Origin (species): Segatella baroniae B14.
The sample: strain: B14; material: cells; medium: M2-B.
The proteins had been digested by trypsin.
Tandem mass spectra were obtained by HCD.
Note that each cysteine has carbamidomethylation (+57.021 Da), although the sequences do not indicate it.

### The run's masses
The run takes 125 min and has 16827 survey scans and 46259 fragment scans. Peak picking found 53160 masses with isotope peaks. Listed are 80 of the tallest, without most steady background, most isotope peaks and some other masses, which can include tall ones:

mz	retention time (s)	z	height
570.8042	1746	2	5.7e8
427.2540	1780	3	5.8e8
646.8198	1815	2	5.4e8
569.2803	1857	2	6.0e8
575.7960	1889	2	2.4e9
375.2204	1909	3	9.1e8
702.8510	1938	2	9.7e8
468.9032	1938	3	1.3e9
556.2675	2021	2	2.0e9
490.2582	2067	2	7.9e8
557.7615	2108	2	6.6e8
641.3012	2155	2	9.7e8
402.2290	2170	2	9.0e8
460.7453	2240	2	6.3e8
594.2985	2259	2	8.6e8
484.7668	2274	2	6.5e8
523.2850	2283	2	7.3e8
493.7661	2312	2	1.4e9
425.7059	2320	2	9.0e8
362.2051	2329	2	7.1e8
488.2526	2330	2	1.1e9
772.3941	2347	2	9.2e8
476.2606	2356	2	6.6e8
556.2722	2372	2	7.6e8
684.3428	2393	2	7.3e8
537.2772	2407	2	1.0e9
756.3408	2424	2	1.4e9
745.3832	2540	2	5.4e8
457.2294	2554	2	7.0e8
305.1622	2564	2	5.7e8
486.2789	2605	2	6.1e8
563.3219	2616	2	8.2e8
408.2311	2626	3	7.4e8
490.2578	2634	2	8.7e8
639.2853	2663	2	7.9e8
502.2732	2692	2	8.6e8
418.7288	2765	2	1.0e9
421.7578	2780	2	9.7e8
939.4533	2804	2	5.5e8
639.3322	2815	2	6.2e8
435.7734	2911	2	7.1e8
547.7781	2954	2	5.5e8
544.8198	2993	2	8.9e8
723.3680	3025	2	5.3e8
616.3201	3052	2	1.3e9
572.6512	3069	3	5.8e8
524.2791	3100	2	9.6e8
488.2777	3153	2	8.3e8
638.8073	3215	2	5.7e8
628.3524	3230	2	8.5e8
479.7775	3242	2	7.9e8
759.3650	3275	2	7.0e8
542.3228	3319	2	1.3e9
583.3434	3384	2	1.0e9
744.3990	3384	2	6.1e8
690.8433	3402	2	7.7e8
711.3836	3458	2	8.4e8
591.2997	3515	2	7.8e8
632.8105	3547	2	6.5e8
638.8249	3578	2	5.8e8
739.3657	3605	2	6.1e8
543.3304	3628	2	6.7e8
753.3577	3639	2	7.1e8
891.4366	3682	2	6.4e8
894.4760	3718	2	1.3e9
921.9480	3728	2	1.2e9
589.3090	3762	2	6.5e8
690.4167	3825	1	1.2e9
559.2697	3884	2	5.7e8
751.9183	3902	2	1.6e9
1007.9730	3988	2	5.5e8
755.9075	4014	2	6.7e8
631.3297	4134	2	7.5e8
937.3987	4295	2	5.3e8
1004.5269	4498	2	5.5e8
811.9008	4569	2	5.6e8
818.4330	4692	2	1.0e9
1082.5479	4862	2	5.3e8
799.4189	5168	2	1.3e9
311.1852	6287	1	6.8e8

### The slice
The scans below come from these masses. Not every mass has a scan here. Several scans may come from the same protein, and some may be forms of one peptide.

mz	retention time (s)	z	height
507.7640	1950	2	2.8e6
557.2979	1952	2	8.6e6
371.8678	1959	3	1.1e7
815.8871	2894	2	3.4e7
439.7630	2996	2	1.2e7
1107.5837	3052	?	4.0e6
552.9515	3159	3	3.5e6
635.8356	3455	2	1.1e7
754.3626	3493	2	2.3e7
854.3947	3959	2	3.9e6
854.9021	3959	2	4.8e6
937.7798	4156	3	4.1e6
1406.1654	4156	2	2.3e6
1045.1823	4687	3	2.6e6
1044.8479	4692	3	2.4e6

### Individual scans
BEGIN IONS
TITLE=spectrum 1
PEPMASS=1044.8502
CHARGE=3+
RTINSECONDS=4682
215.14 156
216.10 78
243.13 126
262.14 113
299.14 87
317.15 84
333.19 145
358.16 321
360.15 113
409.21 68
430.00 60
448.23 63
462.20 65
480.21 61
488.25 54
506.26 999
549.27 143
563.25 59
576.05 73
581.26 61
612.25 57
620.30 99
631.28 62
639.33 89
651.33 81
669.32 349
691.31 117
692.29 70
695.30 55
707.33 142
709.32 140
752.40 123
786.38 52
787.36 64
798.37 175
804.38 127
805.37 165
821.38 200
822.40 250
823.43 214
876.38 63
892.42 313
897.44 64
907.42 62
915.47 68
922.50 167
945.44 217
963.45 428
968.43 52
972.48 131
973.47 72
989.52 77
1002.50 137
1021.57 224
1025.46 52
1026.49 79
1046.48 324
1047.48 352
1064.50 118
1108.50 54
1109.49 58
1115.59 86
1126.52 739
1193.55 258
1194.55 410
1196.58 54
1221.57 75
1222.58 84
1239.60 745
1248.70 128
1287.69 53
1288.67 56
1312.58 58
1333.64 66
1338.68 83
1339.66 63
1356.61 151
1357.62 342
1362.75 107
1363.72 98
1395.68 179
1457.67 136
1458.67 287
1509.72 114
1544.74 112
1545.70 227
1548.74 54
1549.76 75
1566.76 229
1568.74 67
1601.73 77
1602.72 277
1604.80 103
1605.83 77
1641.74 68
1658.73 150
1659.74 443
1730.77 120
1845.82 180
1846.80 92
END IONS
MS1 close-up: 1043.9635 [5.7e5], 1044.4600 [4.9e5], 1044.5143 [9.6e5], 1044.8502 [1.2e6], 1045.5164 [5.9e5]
Suggested sequence: TNTYTQIGNASSITLGNGVIYAANSATDWK picked at isotope +1
ID confidence: near certain, 99%
Also possible: nothing close
Assigned peaks: 333.19 y2, 448.23 y3, 549.27 y4, 620.30 y5, 707.33 y6, 821.38 y7, 892.42 y8, 963.45 y9, 1126.52 y10, 1239.60 y11, 1338.68 y12, 1395.68 y13, 1509.72 y14, 1566.76 y15, 216.10 b2, 317.15 b3, 480.21 b4, 581.26 b5, 709.32 b6, 822.40 b7, 1064.50 b10, 945.44 y9-H2O, 1108.50 y10-H2O, 1109.49 y10-NH3, 1222.58 y11-NH3, 299.14 b3-H2O, 462.20 b4-H2O, 563.25 b5-H2O, 691.31 b6-H2O, 692.29 b6-NH3, 804.38 b7-H2O, 805.37 b7-NH3, 1046.48 b10-H2O, 1047.48 b10-NH3, 1333.64 b13-H2O, 1548.74 b15-NH3, 1604.80 b16-H2O, 215.14 IT internal, 360.15 NASS internal, 506.26 YTQI internal, 1549.76 b15-NH3 13C

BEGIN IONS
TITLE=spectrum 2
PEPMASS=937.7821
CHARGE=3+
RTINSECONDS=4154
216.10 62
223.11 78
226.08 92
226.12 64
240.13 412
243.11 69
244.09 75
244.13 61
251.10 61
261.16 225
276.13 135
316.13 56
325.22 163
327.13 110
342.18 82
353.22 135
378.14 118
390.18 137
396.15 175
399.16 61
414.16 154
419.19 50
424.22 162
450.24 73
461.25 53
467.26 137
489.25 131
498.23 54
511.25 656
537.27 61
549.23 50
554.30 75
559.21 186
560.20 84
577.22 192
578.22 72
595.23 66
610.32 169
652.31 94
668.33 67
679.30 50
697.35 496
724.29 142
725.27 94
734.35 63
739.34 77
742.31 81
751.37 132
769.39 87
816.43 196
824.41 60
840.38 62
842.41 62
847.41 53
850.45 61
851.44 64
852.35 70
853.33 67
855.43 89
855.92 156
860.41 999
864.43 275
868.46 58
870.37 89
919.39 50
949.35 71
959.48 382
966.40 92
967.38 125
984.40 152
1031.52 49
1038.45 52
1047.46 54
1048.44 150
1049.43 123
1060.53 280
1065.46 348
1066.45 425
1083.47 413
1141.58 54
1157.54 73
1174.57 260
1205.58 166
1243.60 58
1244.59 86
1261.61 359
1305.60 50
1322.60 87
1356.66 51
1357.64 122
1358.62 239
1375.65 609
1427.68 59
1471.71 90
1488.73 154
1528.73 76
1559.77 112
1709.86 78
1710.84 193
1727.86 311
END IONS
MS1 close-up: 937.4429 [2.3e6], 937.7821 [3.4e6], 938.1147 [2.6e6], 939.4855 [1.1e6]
Suggested sequence: ENTSYFQNVPAAINSNTVYSVSYNK picked at isotope +1
ID confidence: near certain, 99%
Also possible: nothing close
Assigned peaks: 261.16 y2, 424.22 y3, 511.25 y4, 610.32 y5, 697.35 y6, 860.41 y7, 959.48 y8, 1060.53 y9, 1174.57 y10, 1261.61 y11, 1375.65 y12, 1488.73 y13, 1559.77 y14, 1727.86 y16, 864.43 y16²⁺, 244.09 b2, 595.23 b5, 742.31 b6, 870.37 b7, 984.40 b8, 1083.47 b9, 1322.60 b12, 244.13 y2-NH3, 842.41 y7-H2O, 1157.54 y10-NH3, 1243.60 y11-H2O, 1244.59 y11-NH3, 1357.64 y12-H2O, 1358.62 y12-NH3, 1471.71 y13-NH3, 1709.86 y16-H2O, 1710.84 y16-NH3, 855.43 y16-H2O²⁺, 855.92 y16-NH3²⁺, 226.08 b2-H2O, 327.13 b3-H2O, 414.16 b4-H2O, 577.22 b5-H2O, 724.29 b6-H2O, 725.27 b6-NH3, 852.35 b7-H2O, 853.33 b7-NH3, 966.40 b8-H2O, 967.38 b8-NH3, 1065.46 b9-H2O, 1066.45 b9-NH3, 216.10 a2, 223.11 SY-CO internal, 240.13 PAA internal, 243.11 QN internal, 251.10 SY internal, 276.13 FQ internal, 342.18 QNV internal, 353.22 PAAI internal, 390.18 FQN internal, 467.26 PAAIN internal, 489.25 FQNV internal

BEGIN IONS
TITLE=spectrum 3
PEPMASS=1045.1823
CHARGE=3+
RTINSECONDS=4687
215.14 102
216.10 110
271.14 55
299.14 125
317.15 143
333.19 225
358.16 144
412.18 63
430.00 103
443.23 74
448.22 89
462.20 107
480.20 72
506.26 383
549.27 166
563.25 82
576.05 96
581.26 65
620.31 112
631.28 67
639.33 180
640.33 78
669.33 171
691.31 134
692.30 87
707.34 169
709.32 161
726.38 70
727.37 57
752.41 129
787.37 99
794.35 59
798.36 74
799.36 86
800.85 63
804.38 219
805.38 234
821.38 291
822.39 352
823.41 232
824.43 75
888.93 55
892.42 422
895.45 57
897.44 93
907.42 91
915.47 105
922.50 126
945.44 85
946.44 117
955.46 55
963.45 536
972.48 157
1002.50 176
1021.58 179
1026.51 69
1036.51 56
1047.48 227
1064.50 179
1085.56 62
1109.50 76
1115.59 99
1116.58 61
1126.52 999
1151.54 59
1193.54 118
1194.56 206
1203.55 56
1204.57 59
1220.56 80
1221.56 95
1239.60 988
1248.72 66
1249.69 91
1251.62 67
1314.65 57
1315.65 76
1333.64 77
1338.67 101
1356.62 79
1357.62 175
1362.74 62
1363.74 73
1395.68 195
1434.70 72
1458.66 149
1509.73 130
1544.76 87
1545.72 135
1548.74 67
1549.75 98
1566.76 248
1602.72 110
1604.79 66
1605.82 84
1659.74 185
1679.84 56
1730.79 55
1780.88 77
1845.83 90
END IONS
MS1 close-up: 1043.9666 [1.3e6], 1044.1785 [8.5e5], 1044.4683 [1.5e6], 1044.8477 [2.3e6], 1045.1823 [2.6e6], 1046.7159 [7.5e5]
Suggested sequence: TNTYTQIGNASSITLGNGVIYAANSATDWK picked at isotope +2
ID confidence: near certain, 99%
Also possible: nothing close
Assigned peaks: 333.19 y2, 448.22 y3, 549.27 y4, 620.31 y5, 707.34 y6, 821.38 y7, 892.42 y8, 963.45 y9, 1126.52 y10, 1239.60 y11, 1338.67 y12, 1395.68 y13, 1509.73 y14, 1566.76 y15, 1679.84 y16, 1780.88 y17, 216.10 b2, 317.15 b3, 480.20 b4, 581.26 b5, 709.32 b6, 822.39 b7, 1064.50 b10, 1151.54 b11, 945.44 y9-H2O, 946.44 y9-NH3, 1109.50 y10-NH3, 1549.75 y15-NH3, 299.14 b3-H2O, 462.20 b4-H2O, 563.25 b5-H2O, 691.31 b6-H2O, 692.30 b6-NH3, 804.38 b7-H2O, 805.38 b7-NH3, 1047.48 b10-NH3, 1220.56 b12-H2O, 1333.64 b13-H2O, 1434.70 b14-H2O, 1548.74 b15-NH3, 1604.79 b16-H2O, 1036.51 a10, 215.14 IT internal, 271.14 NGV internal, 506.26 YTQI internal, 1221.56 b12-H2O 13C

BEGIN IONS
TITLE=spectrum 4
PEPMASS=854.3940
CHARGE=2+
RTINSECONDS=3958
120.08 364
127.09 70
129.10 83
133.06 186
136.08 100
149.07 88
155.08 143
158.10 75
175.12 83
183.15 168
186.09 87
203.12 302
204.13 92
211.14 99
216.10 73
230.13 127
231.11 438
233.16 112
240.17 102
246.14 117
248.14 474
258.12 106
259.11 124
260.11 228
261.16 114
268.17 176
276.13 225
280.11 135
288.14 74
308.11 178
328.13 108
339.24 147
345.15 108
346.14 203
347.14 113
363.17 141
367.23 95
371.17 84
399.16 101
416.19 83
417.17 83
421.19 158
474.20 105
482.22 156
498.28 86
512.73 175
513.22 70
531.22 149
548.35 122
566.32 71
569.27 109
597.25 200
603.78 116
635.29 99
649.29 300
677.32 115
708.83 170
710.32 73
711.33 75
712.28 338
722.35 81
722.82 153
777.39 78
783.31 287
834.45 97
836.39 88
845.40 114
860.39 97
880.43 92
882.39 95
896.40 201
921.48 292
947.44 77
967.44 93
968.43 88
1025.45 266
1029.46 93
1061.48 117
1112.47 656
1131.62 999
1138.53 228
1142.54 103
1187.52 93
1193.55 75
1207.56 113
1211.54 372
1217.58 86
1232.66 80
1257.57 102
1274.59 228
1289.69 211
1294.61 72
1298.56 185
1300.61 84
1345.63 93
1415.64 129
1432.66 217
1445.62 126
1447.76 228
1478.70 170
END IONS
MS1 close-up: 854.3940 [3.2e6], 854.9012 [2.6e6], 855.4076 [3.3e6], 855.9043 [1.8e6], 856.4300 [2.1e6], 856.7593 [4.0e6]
Suggested sequence: QFSAGGVNSHGICFLN
ID confidence: near certain, 99%
Also possible: nothing close
Assigned peaks: 133.06 y1, 246.14 y2, 947.44 y8, 1061.48 y9, 1274.59 y12, 1345.63 y13, 1432.66 y14, 276.13 b2, 363.17 b3, 1142.54 y10-H2O, 1257.57 y12-NH3, 1415.64 y14-NH3, 258.12 b2-H2O, 259.11 b2-NH3, 345.15 b3-H2O, 346.14 b3-NH3, 416.19 b4-H2O, 417.17 b4-NH3, 474.20 b5-NH3, 531.22 b6-NH3, 967.44 b10-H2O, 968.43 b10-NH3, 1025.45 b11-NH3, 512.73 b11-H2O²⁺, 513.22 b11-NH3²⁺, 1138.53 b12-NH3, 1298.56 b13-NH3, 1445.62 b14-NH3, 722.82 b14-H2O²⁺, 248.14 a2, 845.40 precursor-H2O²⁺, 216.10 SAG internal, 421.19 ICF internal, 120.08 immonium F

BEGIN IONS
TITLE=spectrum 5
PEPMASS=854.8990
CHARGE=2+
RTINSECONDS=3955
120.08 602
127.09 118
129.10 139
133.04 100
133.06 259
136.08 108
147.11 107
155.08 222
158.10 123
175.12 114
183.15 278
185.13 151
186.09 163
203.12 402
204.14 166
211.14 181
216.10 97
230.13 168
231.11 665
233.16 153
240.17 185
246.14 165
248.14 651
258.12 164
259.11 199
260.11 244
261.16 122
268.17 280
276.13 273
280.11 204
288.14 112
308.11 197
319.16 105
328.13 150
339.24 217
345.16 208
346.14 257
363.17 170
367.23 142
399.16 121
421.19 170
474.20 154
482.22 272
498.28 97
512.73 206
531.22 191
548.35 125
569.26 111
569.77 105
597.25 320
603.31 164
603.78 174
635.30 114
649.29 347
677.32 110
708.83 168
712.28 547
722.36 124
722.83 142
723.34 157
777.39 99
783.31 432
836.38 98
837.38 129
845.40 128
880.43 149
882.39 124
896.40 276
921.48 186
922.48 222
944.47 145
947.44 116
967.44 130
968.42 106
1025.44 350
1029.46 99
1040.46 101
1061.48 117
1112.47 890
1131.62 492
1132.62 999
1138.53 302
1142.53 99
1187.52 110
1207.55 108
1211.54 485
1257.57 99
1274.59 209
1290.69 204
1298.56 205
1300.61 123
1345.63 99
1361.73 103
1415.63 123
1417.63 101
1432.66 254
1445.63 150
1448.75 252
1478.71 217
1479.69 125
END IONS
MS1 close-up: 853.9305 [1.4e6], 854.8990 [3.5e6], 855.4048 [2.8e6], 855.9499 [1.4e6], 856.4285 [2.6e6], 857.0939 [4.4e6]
Suggested sequence: QFSAGGVNSHGICFLN picked at isotope +1
ID confidence: near certain, 99%
Also possible: nothing close
Assigned peaks: 133.06 y1, 246.14 y2, 947.44 y8, 1061.48 y9, 1274.59 y12, 1345.63 y13, 1432.66 y14, 276.13 b2, 363.17 b3, 1142.53 y10-H2O, 1257.57 y12-NH3, 1415.63 y14-NH3, 258.12 b2-H2O, 259.11 b2-NH3, 345.16 b3-H2O, 346.14 b3-NH3, 474.20 b5-NH3, 531.22 b6-NH3, 967.44 b10-H2O, 968.42 b10-NH3, 1025.44 b11-NH3, 512.73 b11-H2O²⁺, 1138.53 b12-NH3, 1298.56 b13-NH3, 1445.63 b14-NH3, 722.83 b14-H2O²⁺, 248.14 a2, 216.10 SAG internal, 421.19 ICF internal, 120.08 immonium F, 133.04 immonium C(cam)

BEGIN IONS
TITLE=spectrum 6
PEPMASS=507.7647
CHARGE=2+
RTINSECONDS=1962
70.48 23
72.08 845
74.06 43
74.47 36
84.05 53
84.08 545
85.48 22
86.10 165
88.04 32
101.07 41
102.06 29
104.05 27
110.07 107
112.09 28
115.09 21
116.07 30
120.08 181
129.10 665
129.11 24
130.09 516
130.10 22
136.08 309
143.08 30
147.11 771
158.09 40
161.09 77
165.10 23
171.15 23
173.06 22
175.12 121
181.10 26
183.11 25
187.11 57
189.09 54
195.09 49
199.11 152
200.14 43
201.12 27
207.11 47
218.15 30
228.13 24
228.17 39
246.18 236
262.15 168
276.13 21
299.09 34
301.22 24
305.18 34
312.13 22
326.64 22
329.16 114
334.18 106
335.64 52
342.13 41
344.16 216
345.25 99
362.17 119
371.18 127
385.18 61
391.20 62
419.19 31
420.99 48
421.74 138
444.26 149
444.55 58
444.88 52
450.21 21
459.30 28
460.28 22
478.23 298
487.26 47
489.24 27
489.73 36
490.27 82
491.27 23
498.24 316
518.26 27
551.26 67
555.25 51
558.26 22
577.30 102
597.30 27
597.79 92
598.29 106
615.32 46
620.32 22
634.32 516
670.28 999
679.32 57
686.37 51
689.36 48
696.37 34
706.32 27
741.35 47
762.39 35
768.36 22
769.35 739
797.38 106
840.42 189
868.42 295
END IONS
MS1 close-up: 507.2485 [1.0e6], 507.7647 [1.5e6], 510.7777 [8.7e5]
Suggested sequence: GDRPEDVVK
ID confidence: near certain, 99%
Also possible: nothing close
Assigned peaks: 147.11 y1, 246.18 y2, 345.25 y3, 460.28 y4, 686.37 y6, 421.74 y7²⁺, 173.06 b2, 329.16 b3, 555.25 b5, 670.28 b6, 335.64 b6²⁺, 769.35 b7, 385.18 b7²⁺, 868.42 b8, 129.10 y1-H2O, 130.09 y1-NH3, 228.17 y2-H2O, 312.13 b3-NH3, 326.64 b6-H2O²⁺, 741.35 a7, 840.42 a8, 342.13 PED internal, 72.08 immonium V, 84.05 immonium E-H2O, 84.08 immonium K-NH3, 88.04 immonium D, 102.06 immonium E, 112.09 immonium R-NH3, 129.11 immonium R

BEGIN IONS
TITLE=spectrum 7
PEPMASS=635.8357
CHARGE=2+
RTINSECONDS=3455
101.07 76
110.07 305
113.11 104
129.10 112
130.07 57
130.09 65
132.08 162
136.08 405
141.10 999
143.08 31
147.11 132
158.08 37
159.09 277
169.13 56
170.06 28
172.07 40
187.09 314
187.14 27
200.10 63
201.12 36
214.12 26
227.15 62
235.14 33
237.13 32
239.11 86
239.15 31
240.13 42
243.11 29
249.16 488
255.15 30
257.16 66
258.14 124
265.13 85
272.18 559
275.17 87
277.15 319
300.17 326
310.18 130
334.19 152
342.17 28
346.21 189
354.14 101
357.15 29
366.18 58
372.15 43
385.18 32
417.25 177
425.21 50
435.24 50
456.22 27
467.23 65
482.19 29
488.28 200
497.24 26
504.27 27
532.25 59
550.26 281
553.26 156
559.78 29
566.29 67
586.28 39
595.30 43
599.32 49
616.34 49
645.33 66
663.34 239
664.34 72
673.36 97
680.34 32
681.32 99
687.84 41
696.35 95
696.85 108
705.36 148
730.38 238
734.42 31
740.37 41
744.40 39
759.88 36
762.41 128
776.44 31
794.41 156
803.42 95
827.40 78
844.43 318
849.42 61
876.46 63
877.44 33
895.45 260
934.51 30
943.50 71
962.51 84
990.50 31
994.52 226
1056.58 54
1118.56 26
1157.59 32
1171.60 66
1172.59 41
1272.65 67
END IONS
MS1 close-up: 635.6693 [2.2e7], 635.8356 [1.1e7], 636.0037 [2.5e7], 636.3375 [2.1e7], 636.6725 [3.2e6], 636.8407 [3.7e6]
Suggested sequence: LYVTLQGADYK
ID confidence: near certain, 99%
Also possible: nothing close
Assigned peaks: 147.11 y1, 310.18 y2, 425.21 y3, 553.26 y5, 681.32 y6, 794.41 y7, 895.45 y8, 994.52 y9, 1157.59 y10, 277.15 b2, 129.10 y1-H2O, 130.09 y1-NH3, 877.44 y8-H2O, 943.50 b9-H2O, 249.16 a2, 372.15 QGAD internal, 101.07 immonium Q, 136.08 immonium Y
Likely interfering peptide: LWPVHTDLVNGGQAAAQK, charge 3, m/z 635.67; its peaks: 275.17 y2, 300.17 b2, 346.21 y3, 417.25 y4, 488.28 y5, 616.34 y6, 673.36 y7, 730.38 y8, 844.43 y9, 849.42 b7, 962.51 b8, 1056.58 y11, 1171.60 y12, 1272.65 y13

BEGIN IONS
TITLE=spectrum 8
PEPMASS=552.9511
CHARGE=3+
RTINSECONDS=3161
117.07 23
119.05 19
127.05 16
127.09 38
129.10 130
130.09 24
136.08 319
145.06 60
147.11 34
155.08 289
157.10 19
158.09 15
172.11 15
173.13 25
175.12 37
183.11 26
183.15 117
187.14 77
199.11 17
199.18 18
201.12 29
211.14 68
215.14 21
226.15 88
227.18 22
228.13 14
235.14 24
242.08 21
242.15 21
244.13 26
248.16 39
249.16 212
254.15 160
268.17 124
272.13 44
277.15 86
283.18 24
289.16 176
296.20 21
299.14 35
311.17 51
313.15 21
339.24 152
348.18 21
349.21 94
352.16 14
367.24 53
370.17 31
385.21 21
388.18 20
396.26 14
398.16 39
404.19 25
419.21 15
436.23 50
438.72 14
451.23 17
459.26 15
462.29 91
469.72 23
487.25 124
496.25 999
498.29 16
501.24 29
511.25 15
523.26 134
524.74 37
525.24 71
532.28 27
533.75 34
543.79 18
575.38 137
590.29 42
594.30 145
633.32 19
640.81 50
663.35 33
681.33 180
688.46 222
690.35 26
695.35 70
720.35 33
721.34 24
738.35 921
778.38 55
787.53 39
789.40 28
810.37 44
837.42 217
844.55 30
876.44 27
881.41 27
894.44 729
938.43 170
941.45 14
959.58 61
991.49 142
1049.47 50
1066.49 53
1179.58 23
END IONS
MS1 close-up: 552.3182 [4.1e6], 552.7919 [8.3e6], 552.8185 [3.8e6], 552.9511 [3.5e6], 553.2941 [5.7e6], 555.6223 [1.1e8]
Suggested sequence: LYVTLQGADYKDNR picked at isotope +1
ID confidence: near certain, 99%
Also possible: nothing close
Assigned peaks: 175.12 y1, 289.16 y2, 404.19 y3, 532.28 y4, 695.35 y5, 348.18 y5²⁺, 810.37 y6, 881.41 y7, 938.43 y8, 469.72 y8²⁺, 1066.49 y9, 533.75 y9²⁺, 1179.58 y10, 590.29 y10²⁺, 640.81 y11²⁺, 690.35 y12²⁺, 277.15 b2, 158.09 y1-NH3, 1049.47 y9-NH3, 524.74 y9-H2O²⁺, 525.24 y9-NH3²⁺, 459.26 b4-H2O, 249.16 a2, 136.08 immonium Y

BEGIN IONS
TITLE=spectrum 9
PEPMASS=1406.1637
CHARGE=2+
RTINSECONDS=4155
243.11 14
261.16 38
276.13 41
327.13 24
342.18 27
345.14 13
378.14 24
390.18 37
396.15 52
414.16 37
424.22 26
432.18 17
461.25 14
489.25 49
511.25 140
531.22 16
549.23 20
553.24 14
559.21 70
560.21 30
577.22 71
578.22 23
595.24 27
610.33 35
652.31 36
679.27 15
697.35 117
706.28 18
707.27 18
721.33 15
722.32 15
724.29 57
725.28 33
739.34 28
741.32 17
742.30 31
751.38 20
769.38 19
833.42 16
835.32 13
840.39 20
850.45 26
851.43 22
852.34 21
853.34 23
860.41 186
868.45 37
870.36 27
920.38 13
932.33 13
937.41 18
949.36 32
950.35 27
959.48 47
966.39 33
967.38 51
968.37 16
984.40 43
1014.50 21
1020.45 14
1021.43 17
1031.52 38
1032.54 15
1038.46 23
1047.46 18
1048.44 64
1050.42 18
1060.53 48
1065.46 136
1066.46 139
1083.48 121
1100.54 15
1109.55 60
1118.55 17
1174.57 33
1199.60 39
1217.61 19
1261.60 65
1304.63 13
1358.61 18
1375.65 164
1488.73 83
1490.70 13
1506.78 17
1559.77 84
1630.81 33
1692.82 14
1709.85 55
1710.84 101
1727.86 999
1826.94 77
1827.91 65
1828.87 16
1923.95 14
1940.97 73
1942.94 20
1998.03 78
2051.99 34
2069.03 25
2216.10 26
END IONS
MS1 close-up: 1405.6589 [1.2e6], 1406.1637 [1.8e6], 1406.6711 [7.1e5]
Suggested sequence: ENTSYFQNVPAAINSNTVYSVSYNK picked at isotope +1
ID confidence: near certain, 99%
Also possible: nothing close
Assigned peaks: 261.16 y2, 424.22 y3, 511.25 y4, 697.35 y6, 860.41 y7, 959.48 y8, 1060.53 y9, 1174.57 y10, 1261.60 y11, 1375.65 y12, 1488.73 y13, 1559.77 y14, 1630.81 y15, 1727.86 y16, 1826.94 y17, 1940.97 y18, 2069.03 y19, 2216.10 y20, 345.14 b3, 432.18 b4, 595.24 b5, 742.30 b6, 870.36 b7, 984.40 b8, 1083.48 b9, 1358.61 y12-NH3, 1709.85 y16-H2O, 1710.84 y16-NH3, 1923.95 y18-NH3, 2051.99 y19-NH3, 327.13 b3-H2O, 414.16 b4-H2O, 577.22 b5-H2O, 724.29 b6-H2O, 725.28 b6-NH3, 853.34 b7-NH3, 966.39 b8-H2O, 967.38 b8-NH3, 1065.46 b9-H2O, 1066.46 b9-NH3, 243.11 QN internal, 276.13 FQ internal, 342.18 QNV internal, 390.18 FQN internal, 489.25 FQNV internal, 553.24 YFQN internal

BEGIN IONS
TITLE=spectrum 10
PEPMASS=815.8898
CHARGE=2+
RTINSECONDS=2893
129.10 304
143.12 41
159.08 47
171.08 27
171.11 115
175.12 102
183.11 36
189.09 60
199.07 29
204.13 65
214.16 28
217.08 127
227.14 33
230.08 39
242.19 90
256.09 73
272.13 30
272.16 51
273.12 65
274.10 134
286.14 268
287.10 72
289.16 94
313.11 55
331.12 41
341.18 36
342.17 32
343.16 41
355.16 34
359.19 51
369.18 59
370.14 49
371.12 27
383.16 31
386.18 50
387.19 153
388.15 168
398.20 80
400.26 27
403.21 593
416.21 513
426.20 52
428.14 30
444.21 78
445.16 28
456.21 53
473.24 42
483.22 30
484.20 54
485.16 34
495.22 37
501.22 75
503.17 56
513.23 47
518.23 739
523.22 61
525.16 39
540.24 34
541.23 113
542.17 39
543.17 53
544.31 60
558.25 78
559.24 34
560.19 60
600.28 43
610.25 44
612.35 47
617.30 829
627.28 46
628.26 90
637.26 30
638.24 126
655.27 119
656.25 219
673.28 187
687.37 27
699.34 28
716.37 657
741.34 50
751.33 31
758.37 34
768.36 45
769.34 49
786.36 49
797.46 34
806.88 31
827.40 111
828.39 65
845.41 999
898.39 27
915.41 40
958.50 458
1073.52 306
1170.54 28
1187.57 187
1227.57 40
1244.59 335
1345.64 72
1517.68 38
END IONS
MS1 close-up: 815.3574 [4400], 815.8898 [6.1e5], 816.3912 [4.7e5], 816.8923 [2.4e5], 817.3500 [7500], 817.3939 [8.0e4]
Suggested sequence: LGDTGNDIEVVDNNR
ID confidence: near certain, 99%
Also possible: nothing close
Assigned peaks: 175.12 y1, 289.16 y2, 403.21 y3, 518.23 y4, 617.30 y5, 716.37 y6, 845.41 y7, 958.50 y8, 1073.52 y9, 1187.57 y10, 1244.59 y11, 1345.64 y12, 1517.68 y14, 171.11 b2, 286.14 b3, 387.19 b4, 444.21 b5, 558.25 b6, 673.28 b7, 786.36 b8, 915.41 b9, 272.13 y2-NH3, 386.18 y3-NH3, 600.28 y5-NH3, 699.34 y6-NH3, 827.40 y7-H2O, 1170.54 y10-NH3, 1227.57 y11-NH3, 369.18 b4-H2O, 426.20 b5-H2O, 540.24 b6-H2O, 541.23 b6-NH3, 655.27 b7-H2O, 656.25 b7-NH3, 768.36 b8-H2O, 769.34 b8-NH3, 898.39 b9-NH3, 143.12 a2, 359.19 a4, 416.21 a5, 758.37 a8, 806.88 precursor-H2O²⁺, 159.08 TG internal, 189.09 DT-CO internal, 199.07 DT-H2O internal, 217.08 DT internal, 230.08 ND internal, 256.09 GDT-H2O internal, 273.12 TGN internal, 274.10 GDT internal, 287.10 GND internal, 331.12 GDTG internal, 343.16 NDI internal, 388.15 DTGN internal

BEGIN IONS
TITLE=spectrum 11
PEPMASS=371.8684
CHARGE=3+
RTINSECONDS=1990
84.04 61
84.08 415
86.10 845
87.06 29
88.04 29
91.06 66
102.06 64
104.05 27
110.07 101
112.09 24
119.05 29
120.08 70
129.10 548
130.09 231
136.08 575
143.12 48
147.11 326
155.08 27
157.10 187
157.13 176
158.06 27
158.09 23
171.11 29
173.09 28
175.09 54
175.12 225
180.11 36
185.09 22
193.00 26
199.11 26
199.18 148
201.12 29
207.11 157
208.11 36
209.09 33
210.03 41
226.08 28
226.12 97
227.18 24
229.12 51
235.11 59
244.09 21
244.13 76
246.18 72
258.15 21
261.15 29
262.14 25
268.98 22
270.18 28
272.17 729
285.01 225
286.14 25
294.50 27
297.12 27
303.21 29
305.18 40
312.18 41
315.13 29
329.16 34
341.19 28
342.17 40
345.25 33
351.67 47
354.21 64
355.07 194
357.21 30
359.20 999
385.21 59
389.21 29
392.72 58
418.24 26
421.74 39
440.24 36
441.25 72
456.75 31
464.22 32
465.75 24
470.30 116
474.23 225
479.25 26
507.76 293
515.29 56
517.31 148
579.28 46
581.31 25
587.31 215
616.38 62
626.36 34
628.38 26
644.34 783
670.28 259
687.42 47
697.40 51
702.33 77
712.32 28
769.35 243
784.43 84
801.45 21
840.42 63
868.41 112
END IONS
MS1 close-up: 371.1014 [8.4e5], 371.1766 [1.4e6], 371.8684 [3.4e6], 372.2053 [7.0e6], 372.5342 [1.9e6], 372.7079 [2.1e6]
Against scan 6, the neutral mass is about 99.07 Da heavier. The peaks in common include scan 6's y1, y2, y3 and y7²⁺. Shifted by that mass: scan 6's b6 to 769.35 (b7 here), b7 to 868.41 (b8 here).
Suggested sequence: VGDRPEDVVK
ID confidence: near certain, 99%
Also possible: nothing close
Assigned peaks: 147.11 y1, 246.18 y2, 345.25 y3, 421.74 y7²⁺, 479.25 y8²⁺, 507.76 y9²⁺, 157.10 b2, 769.35 b7, 868.41 b8, 130.09 y1-NH3, 129.10 a2, 244.13 a3, 840.42 a8, 84.04 immonium E-H2O, 84.08 immonium K-NH3, 88.04 immonium D, 102.06 immonium E, 112.09 immonium R-NH3
Likely interfering peptide: VGLDPSR, charge 2, m/z 372.21; its peaks: 175.12 y1, 270.18 b3, 359.20 y3, 474.23 y4, 587.31 y5, 644.34 y6

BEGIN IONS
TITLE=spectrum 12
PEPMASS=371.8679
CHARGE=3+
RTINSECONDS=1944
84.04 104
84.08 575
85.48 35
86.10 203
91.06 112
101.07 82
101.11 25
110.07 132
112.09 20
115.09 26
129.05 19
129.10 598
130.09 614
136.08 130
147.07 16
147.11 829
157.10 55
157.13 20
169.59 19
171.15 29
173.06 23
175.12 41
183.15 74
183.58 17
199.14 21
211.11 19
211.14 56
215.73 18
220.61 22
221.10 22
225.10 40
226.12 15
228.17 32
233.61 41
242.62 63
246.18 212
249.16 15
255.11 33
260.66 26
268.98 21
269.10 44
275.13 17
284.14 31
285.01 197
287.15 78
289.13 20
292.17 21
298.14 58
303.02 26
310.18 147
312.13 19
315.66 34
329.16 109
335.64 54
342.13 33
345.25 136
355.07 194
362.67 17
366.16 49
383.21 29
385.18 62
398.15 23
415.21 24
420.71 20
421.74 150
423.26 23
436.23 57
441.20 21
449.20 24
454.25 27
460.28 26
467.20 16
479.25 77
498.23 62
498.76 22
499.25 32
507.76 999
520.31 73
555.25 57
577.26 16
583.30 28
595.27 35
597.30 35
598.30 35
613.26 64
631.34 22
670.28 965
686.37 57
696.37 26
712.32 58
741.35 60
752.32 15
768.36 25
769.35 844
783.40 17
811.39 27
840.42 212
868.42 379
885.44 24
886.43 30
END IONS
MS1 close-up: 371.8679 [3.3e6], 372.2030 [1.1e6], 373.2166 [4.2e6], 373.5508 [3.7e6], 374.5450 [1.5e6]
The same precursor as scan 11. Recurring here: scan 11's b7, b8, y1, y2, y3, y7²⁺, y8²⁺ and y9²⁺.
Suggested sequence: VGDRPEDVVK
ID confidence: near certain, 99%
Also possible: nothing close
Assigned peaks: 147.11 y1, 246.18 y2, 345.25 y3, 460.28 y4, 686.37 y6, 421.74 y7²⁺, 479.25 y8²⁺, 507.76 y9²⁺, 157.10 b2, 769.35 b7, 385.18 b7²⁺, 868.42 b8, 130.09 y1-NH3, 228.17 y2-H2O, 498.76 y9-H2O²⁺, 499.25 y9-NH3²⁺, 752.32 b7-NH3, 129.10 a2, 741.35 a7, 840.42 a8, 171.15 VV-CO internal, 173.06 GD internal, 199.14 VV internal, 329.16 GDR internal, 342.13 PED internal, 441.20 PEDV internal, 498.23 DRPE internal, 84.04 immonium E-H2O, 84.08 immonium K-NH3, 101.11 immonium K, 112.09 immonium R-NH3

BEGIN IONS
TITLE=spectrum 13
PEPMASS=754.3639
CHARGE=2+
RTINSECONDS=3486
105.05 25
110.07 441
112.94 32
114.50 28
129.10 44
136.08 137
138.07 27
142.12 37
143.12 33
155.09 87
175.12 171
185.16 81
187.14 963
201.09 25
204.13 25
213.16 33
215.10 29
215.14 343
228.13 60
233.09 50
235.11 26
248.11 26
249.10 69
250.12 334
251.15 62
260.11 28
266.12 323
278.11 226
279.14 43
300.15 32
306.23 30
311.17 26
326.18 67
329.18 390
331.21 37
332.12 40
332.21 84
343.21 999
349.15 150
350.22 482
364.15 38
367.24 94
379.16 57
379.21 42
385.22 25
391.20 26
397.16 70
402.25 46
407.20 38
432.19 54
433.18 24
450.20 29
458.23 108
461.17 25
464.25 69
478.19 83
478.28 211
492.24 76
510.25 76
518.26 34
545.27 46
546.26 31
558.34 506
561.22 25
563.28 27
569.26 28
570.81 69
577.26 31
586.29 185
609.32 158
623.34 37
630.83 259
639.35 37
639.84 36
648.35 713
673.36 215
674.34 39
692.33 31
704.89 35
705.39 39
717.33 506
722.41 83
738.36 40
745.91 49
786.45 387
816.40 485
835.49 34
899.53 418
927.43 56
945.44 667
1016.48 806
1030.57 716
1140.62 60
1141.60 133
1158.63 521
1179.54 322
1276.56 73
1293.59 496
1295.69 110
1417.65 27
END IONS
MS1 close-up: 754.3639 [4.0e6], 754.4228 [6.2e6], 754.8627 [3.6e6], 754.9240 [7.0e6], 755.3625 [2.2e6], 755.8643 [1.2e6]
Suggested sequence: TINYAEVMQDPAR
ID confidence: near certain, 99%
Also possible: nothing close
Assigned peaks: 175.12 y1, 343.21 y3, 458.23 y4, 586.29 y5, 717.33 y6, 816.40 y7, 945.44 y8, 1016.48 y9, 1179.54 y10, 1293.59 y11, 215.14 b2, 329.18 b3, 492.24 b4, 563.28 b5, 692.33 b6, 326.18 y3-NH3, 569.26 y5-NH3, 927.43 y8-H2O, 1276.56 y11-NH3, 311.17 b3-H2O, 545.27 b5-H2O, 546.26 b5-NH3, 187.14 a2, 464.25 a4, 201.09 AE internal, 228.13 IN internal, 235.11 YA internal, 250.12 NY-CO internal, 260.11 MQ internal, 278.11 NY internal, 300.15 AEV internal, 349.15 NYA internal, 364.15 YAE internal, 391.20 INY internal, 478.19 NYAE internal, 136.08 immonium Y
Likely interfering peptide: VIHQMIIDGVAGVR, charge 2, m/z 754.42; its peaks: 213.16 b2, 331.21 y3, 350.22 b3, 402.25 y4, 478.28 b4, 558.34 y6, 609.32 b5, 673.36 y7, 722.41 b6, 786.45 y8, 835.49 b7, 899.53 y9, 1030.57 y10, 1158.63 y11, 1295.69 y12

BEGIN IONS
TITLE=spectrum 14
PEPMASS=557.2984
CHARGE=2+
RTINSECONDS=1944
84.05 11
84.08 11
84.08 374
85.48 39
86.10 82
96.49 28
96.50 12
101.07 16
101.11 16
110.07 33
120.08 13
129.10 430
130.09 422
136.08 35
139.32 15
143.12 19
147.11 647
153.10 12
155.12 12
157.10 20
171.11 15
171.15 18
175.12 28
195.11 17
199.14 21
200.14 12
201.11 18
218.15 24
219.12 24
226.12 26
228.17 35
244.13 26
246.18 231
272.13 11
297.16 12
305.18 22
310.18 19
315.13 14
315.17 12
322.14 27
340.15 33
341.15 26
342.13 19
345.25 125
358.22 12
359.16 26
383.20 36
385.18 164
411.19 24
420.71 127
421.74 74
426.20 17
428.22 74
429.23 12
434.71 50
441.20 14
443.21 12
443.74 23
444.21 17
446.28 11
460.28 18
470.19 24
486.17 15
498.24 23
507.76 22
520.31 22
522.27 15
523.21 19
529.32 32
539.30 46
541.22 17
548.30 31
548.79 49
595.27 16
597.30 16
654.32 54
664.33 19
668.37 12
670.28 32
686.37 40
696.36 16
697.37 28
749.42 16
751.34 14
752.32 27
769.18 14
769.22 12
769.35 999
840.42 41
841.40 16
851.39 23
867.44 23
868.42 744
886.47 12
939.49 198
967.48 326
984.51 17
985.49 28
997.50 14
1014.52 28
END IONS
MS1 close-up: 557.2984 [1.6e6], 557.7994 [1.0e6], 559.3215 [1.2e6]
The same neutral mass as scan 12, at another charge and at about the same time. Shared peaks include scan 12's b8, y1, y2, y3, y4, y6, y7²⁺ and y9²⁺.
Suggested sequence: VGDRPEDVVK
ID confidence: near certain, 99%
Also possible: nothing close
Assigned peaks: 147.11 y1, 246.18 y2, 345.25 y3, 460.28 y4, 686.37 y6, 421.74 y7²⁺, 1014.52 y9, 507.76 y9²⁺, 157.10 b2, 272.13 b3, 428.22 b4, 654.32 b6, 769.35 b7, 385.18 b7²⁺, 868.42 b8, 434.71 b8²⁺, 967.48 b9, 130.09 y1-NH3, 228.17 y2-H2O, 939.49 y8-H2O, 997.50 y9-NH3, 751.34 b7-H2O, 752.32 b7-NH3, 851.39 b8-NH3, 426.20 b8-NH3²⁺, 129.10 a2, 244.13 a3, 840.42 a8, 548.30 precursor-H2O²⁺, 548.79 precursor-NH3²⁺, 171.15 VV-CO internal, 199.14 VV internal, 342.13 PED internal, 441.20 PEDV internal, 443.21 EDVV internal, 84.05 immonium E-H2O, 84.08 immonium K-NH3, 101.11 immonium K

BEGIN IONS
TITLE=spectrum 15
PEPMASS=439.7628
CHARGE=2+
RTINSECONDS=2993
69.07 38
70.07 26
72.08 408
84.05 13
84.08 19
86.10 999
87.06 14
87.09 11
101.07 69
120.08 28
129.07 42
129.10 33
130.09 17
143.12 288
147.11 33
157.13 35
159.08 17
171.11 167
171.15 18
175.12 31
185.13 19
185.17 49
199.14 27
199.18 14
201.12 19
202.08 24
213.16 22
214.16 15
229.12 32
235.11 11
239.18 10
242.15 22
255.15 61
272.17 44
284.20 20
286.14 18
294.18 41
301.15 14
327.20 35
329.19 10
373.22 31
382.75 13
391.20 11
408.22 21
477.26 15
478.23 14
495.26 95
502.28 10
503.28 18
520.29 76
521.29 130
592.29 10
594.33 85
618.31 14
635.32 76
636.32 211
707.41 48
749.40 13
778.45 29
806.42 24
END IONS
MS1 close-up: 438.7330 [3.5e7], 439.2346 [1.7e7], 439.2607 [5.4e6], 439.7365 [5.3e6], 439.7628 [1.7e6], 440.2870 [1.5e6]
Suggested sequence: VAIVSNFK picked at isotope +1
ID confidence: near certain, 99%
Also possible: nothing close
Assigned peaks: 147.11 y1, 294.18 y2, 408.22 y3, 495.26 y4, 594.33 y5, 707.41 y6, 778.45 y7, 171.11 b2, 284.20 b3, 129.10 y1-H2O, 130.09 y1-NH3, 391.20 y3-NH3, 478.23 y4-NH3, 143.12 a2, 157.13 AI-CO internal, 185.13 AI internal, 185.17 IV-CO internal, 202.08 SN internal, 213.16 IV internal, 301.15 VSN internal, 72.08 immonium V, 84.08 immonium K-NH3, 86.10 immonium L/I, 87.06 immonium N, 120.08 immonium F

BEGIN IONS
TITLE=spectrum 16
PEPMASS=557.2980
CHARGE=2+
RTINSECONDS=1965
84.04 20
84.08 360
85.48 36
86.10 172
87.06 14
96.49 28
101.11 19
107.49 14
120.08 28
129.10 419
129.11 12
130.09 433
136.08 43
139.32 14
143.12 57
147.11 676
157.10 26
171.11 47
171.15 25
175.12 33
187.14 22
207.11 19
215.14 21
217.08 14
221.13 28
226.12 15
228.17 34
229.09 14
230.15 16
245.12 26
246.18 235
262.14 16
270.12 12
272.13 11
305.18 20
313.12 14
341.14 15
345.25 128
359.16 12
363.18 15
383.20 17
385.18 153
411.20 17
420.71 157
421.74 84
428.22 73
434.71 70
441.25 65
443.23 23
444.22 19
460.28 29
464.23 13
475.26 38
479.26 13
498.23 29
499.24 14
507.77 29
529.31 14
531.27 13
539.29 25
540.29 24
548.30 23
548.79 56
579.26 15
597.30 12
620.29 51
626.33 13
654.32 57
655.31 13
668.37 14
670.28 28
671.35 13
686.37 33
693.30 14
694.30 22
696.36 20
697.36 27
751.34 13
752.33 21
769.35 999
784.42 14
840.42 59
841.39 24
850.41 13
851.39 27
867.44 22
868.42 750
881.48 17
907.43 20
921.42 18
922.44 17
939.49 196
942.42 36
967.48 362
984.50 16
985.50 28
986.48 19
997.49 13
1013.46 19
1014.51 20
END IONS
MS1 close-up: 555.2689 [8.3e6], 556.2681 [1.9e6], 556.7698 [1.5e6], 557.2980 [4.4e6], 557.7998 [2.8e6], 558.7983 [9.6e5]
Same neutral mass as scan 12, in a different charge state and at about the same time. Shared peaks include scan 12's y1, y2, y3, y4, y6, y7²⁺, y8²⁺ and y9²⁺.
Suggested sequence: VGDRPEDVVK
ID confidence: near certain, 99%
Also possible: nothing close
Assigned peaks: 147.11 y1, 246.18 y2, 345.25 y3, 460.28 y4, 686.37 y6, 421.74 y7²⁺, 479.26 y8²⁺, 507.77 y9²⁺, 157.10 b2, 272.13 b3, 428.22 b4, 654.32 b6, 769.35 b7, 385.18 b7²⁺, 868.42 b8, 434.71 b8²⁺, 967.48 b9, 130.09 y1-NH3, 228.17 y2-H2O, 668.37 y6-H2O, 939.49 y8-H2O, 997.49 y9-NH3, 411.20 b4-NH3, 751.34 b7-H2O, 850.41 b8-H2O, 851.39 b8-NH3, 129.10 a2, 840.42 a8, 548.79 precursor-NH3²⁺, 498.23 DRPE internal, 84.04 immonium E-H2O, 84.08 immonium K-NH3, 101.11 immonium K, 129.11 immonium R

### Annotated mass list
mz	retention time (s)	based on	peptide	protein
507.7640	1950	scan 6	GDRPEDVVK	Putative lipoprotein (D8DZ94)
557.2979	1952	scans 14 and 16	VGDRPEDVVK	Putative lipoprotein (D8DZ94)
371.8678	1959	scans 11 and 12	VGDRPEDVVK	Putative lipoprotein (D8DZ94)
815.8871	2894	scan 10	LGDTGNDIEVVDNNR	Putative lipoprotein (D8DZ94)
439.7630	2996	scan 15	VAIVSNFK picked at isotope +1	Putative lipoprotein (D8DZ94)
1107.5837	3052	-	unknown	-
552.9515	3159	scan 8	LYVTLQGADYKDNR picked at isotope +1	Putative lipoprotein (D8DZ94)
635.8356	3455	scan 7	LYVTLQGADYK	Putative lipoprotein (D8DZ94)
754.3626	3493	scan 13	TINYAEVMQDPAR	Putative lipoprotein (D8DZ94)
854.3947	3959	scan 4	QFSAGGVNSHGICFLN	Putative lipoprotein (D8DZ94)
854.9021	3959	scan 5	QFSAGGVNSHGICFLN picked at isotope +1	Putative lipoprotein (D8DZ94)
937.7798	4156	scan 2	ENTSYFQNVPAAINSNTVYSVSYNK picked at isotope +1	Putative lipoprotein (D8DZ94)
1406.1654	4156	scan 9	ENTSYFQNVPAAINSNTVYSVSYNK picked at isotope +1	Putative lipoprotein (D8DZ94)
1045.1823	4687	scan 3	TNTYTQIGNASSITLGNGVIYAANSATDWK picked at isotope +2	Putative lipoprotein (D8DZ94)
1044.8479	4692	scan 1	TNTYTQIGNASSITLGNGVIYAANSATDWK picked at isotope +1	Putative lipoprotein (D8DZ94)

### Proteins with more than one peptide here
- Scans 1, 2, 3, 4, 5, 6, 7, 8, 9, 10, 11, 12, 13, 14, 15 and 16: 10 peptides of Putative lipoprotein (PBR_1205, D8DZ94, Segatella baroniae). These scans cover residues 81-95, 167-176, 181-215, 243-272, 290-314 and 344-359 of its 359 residues.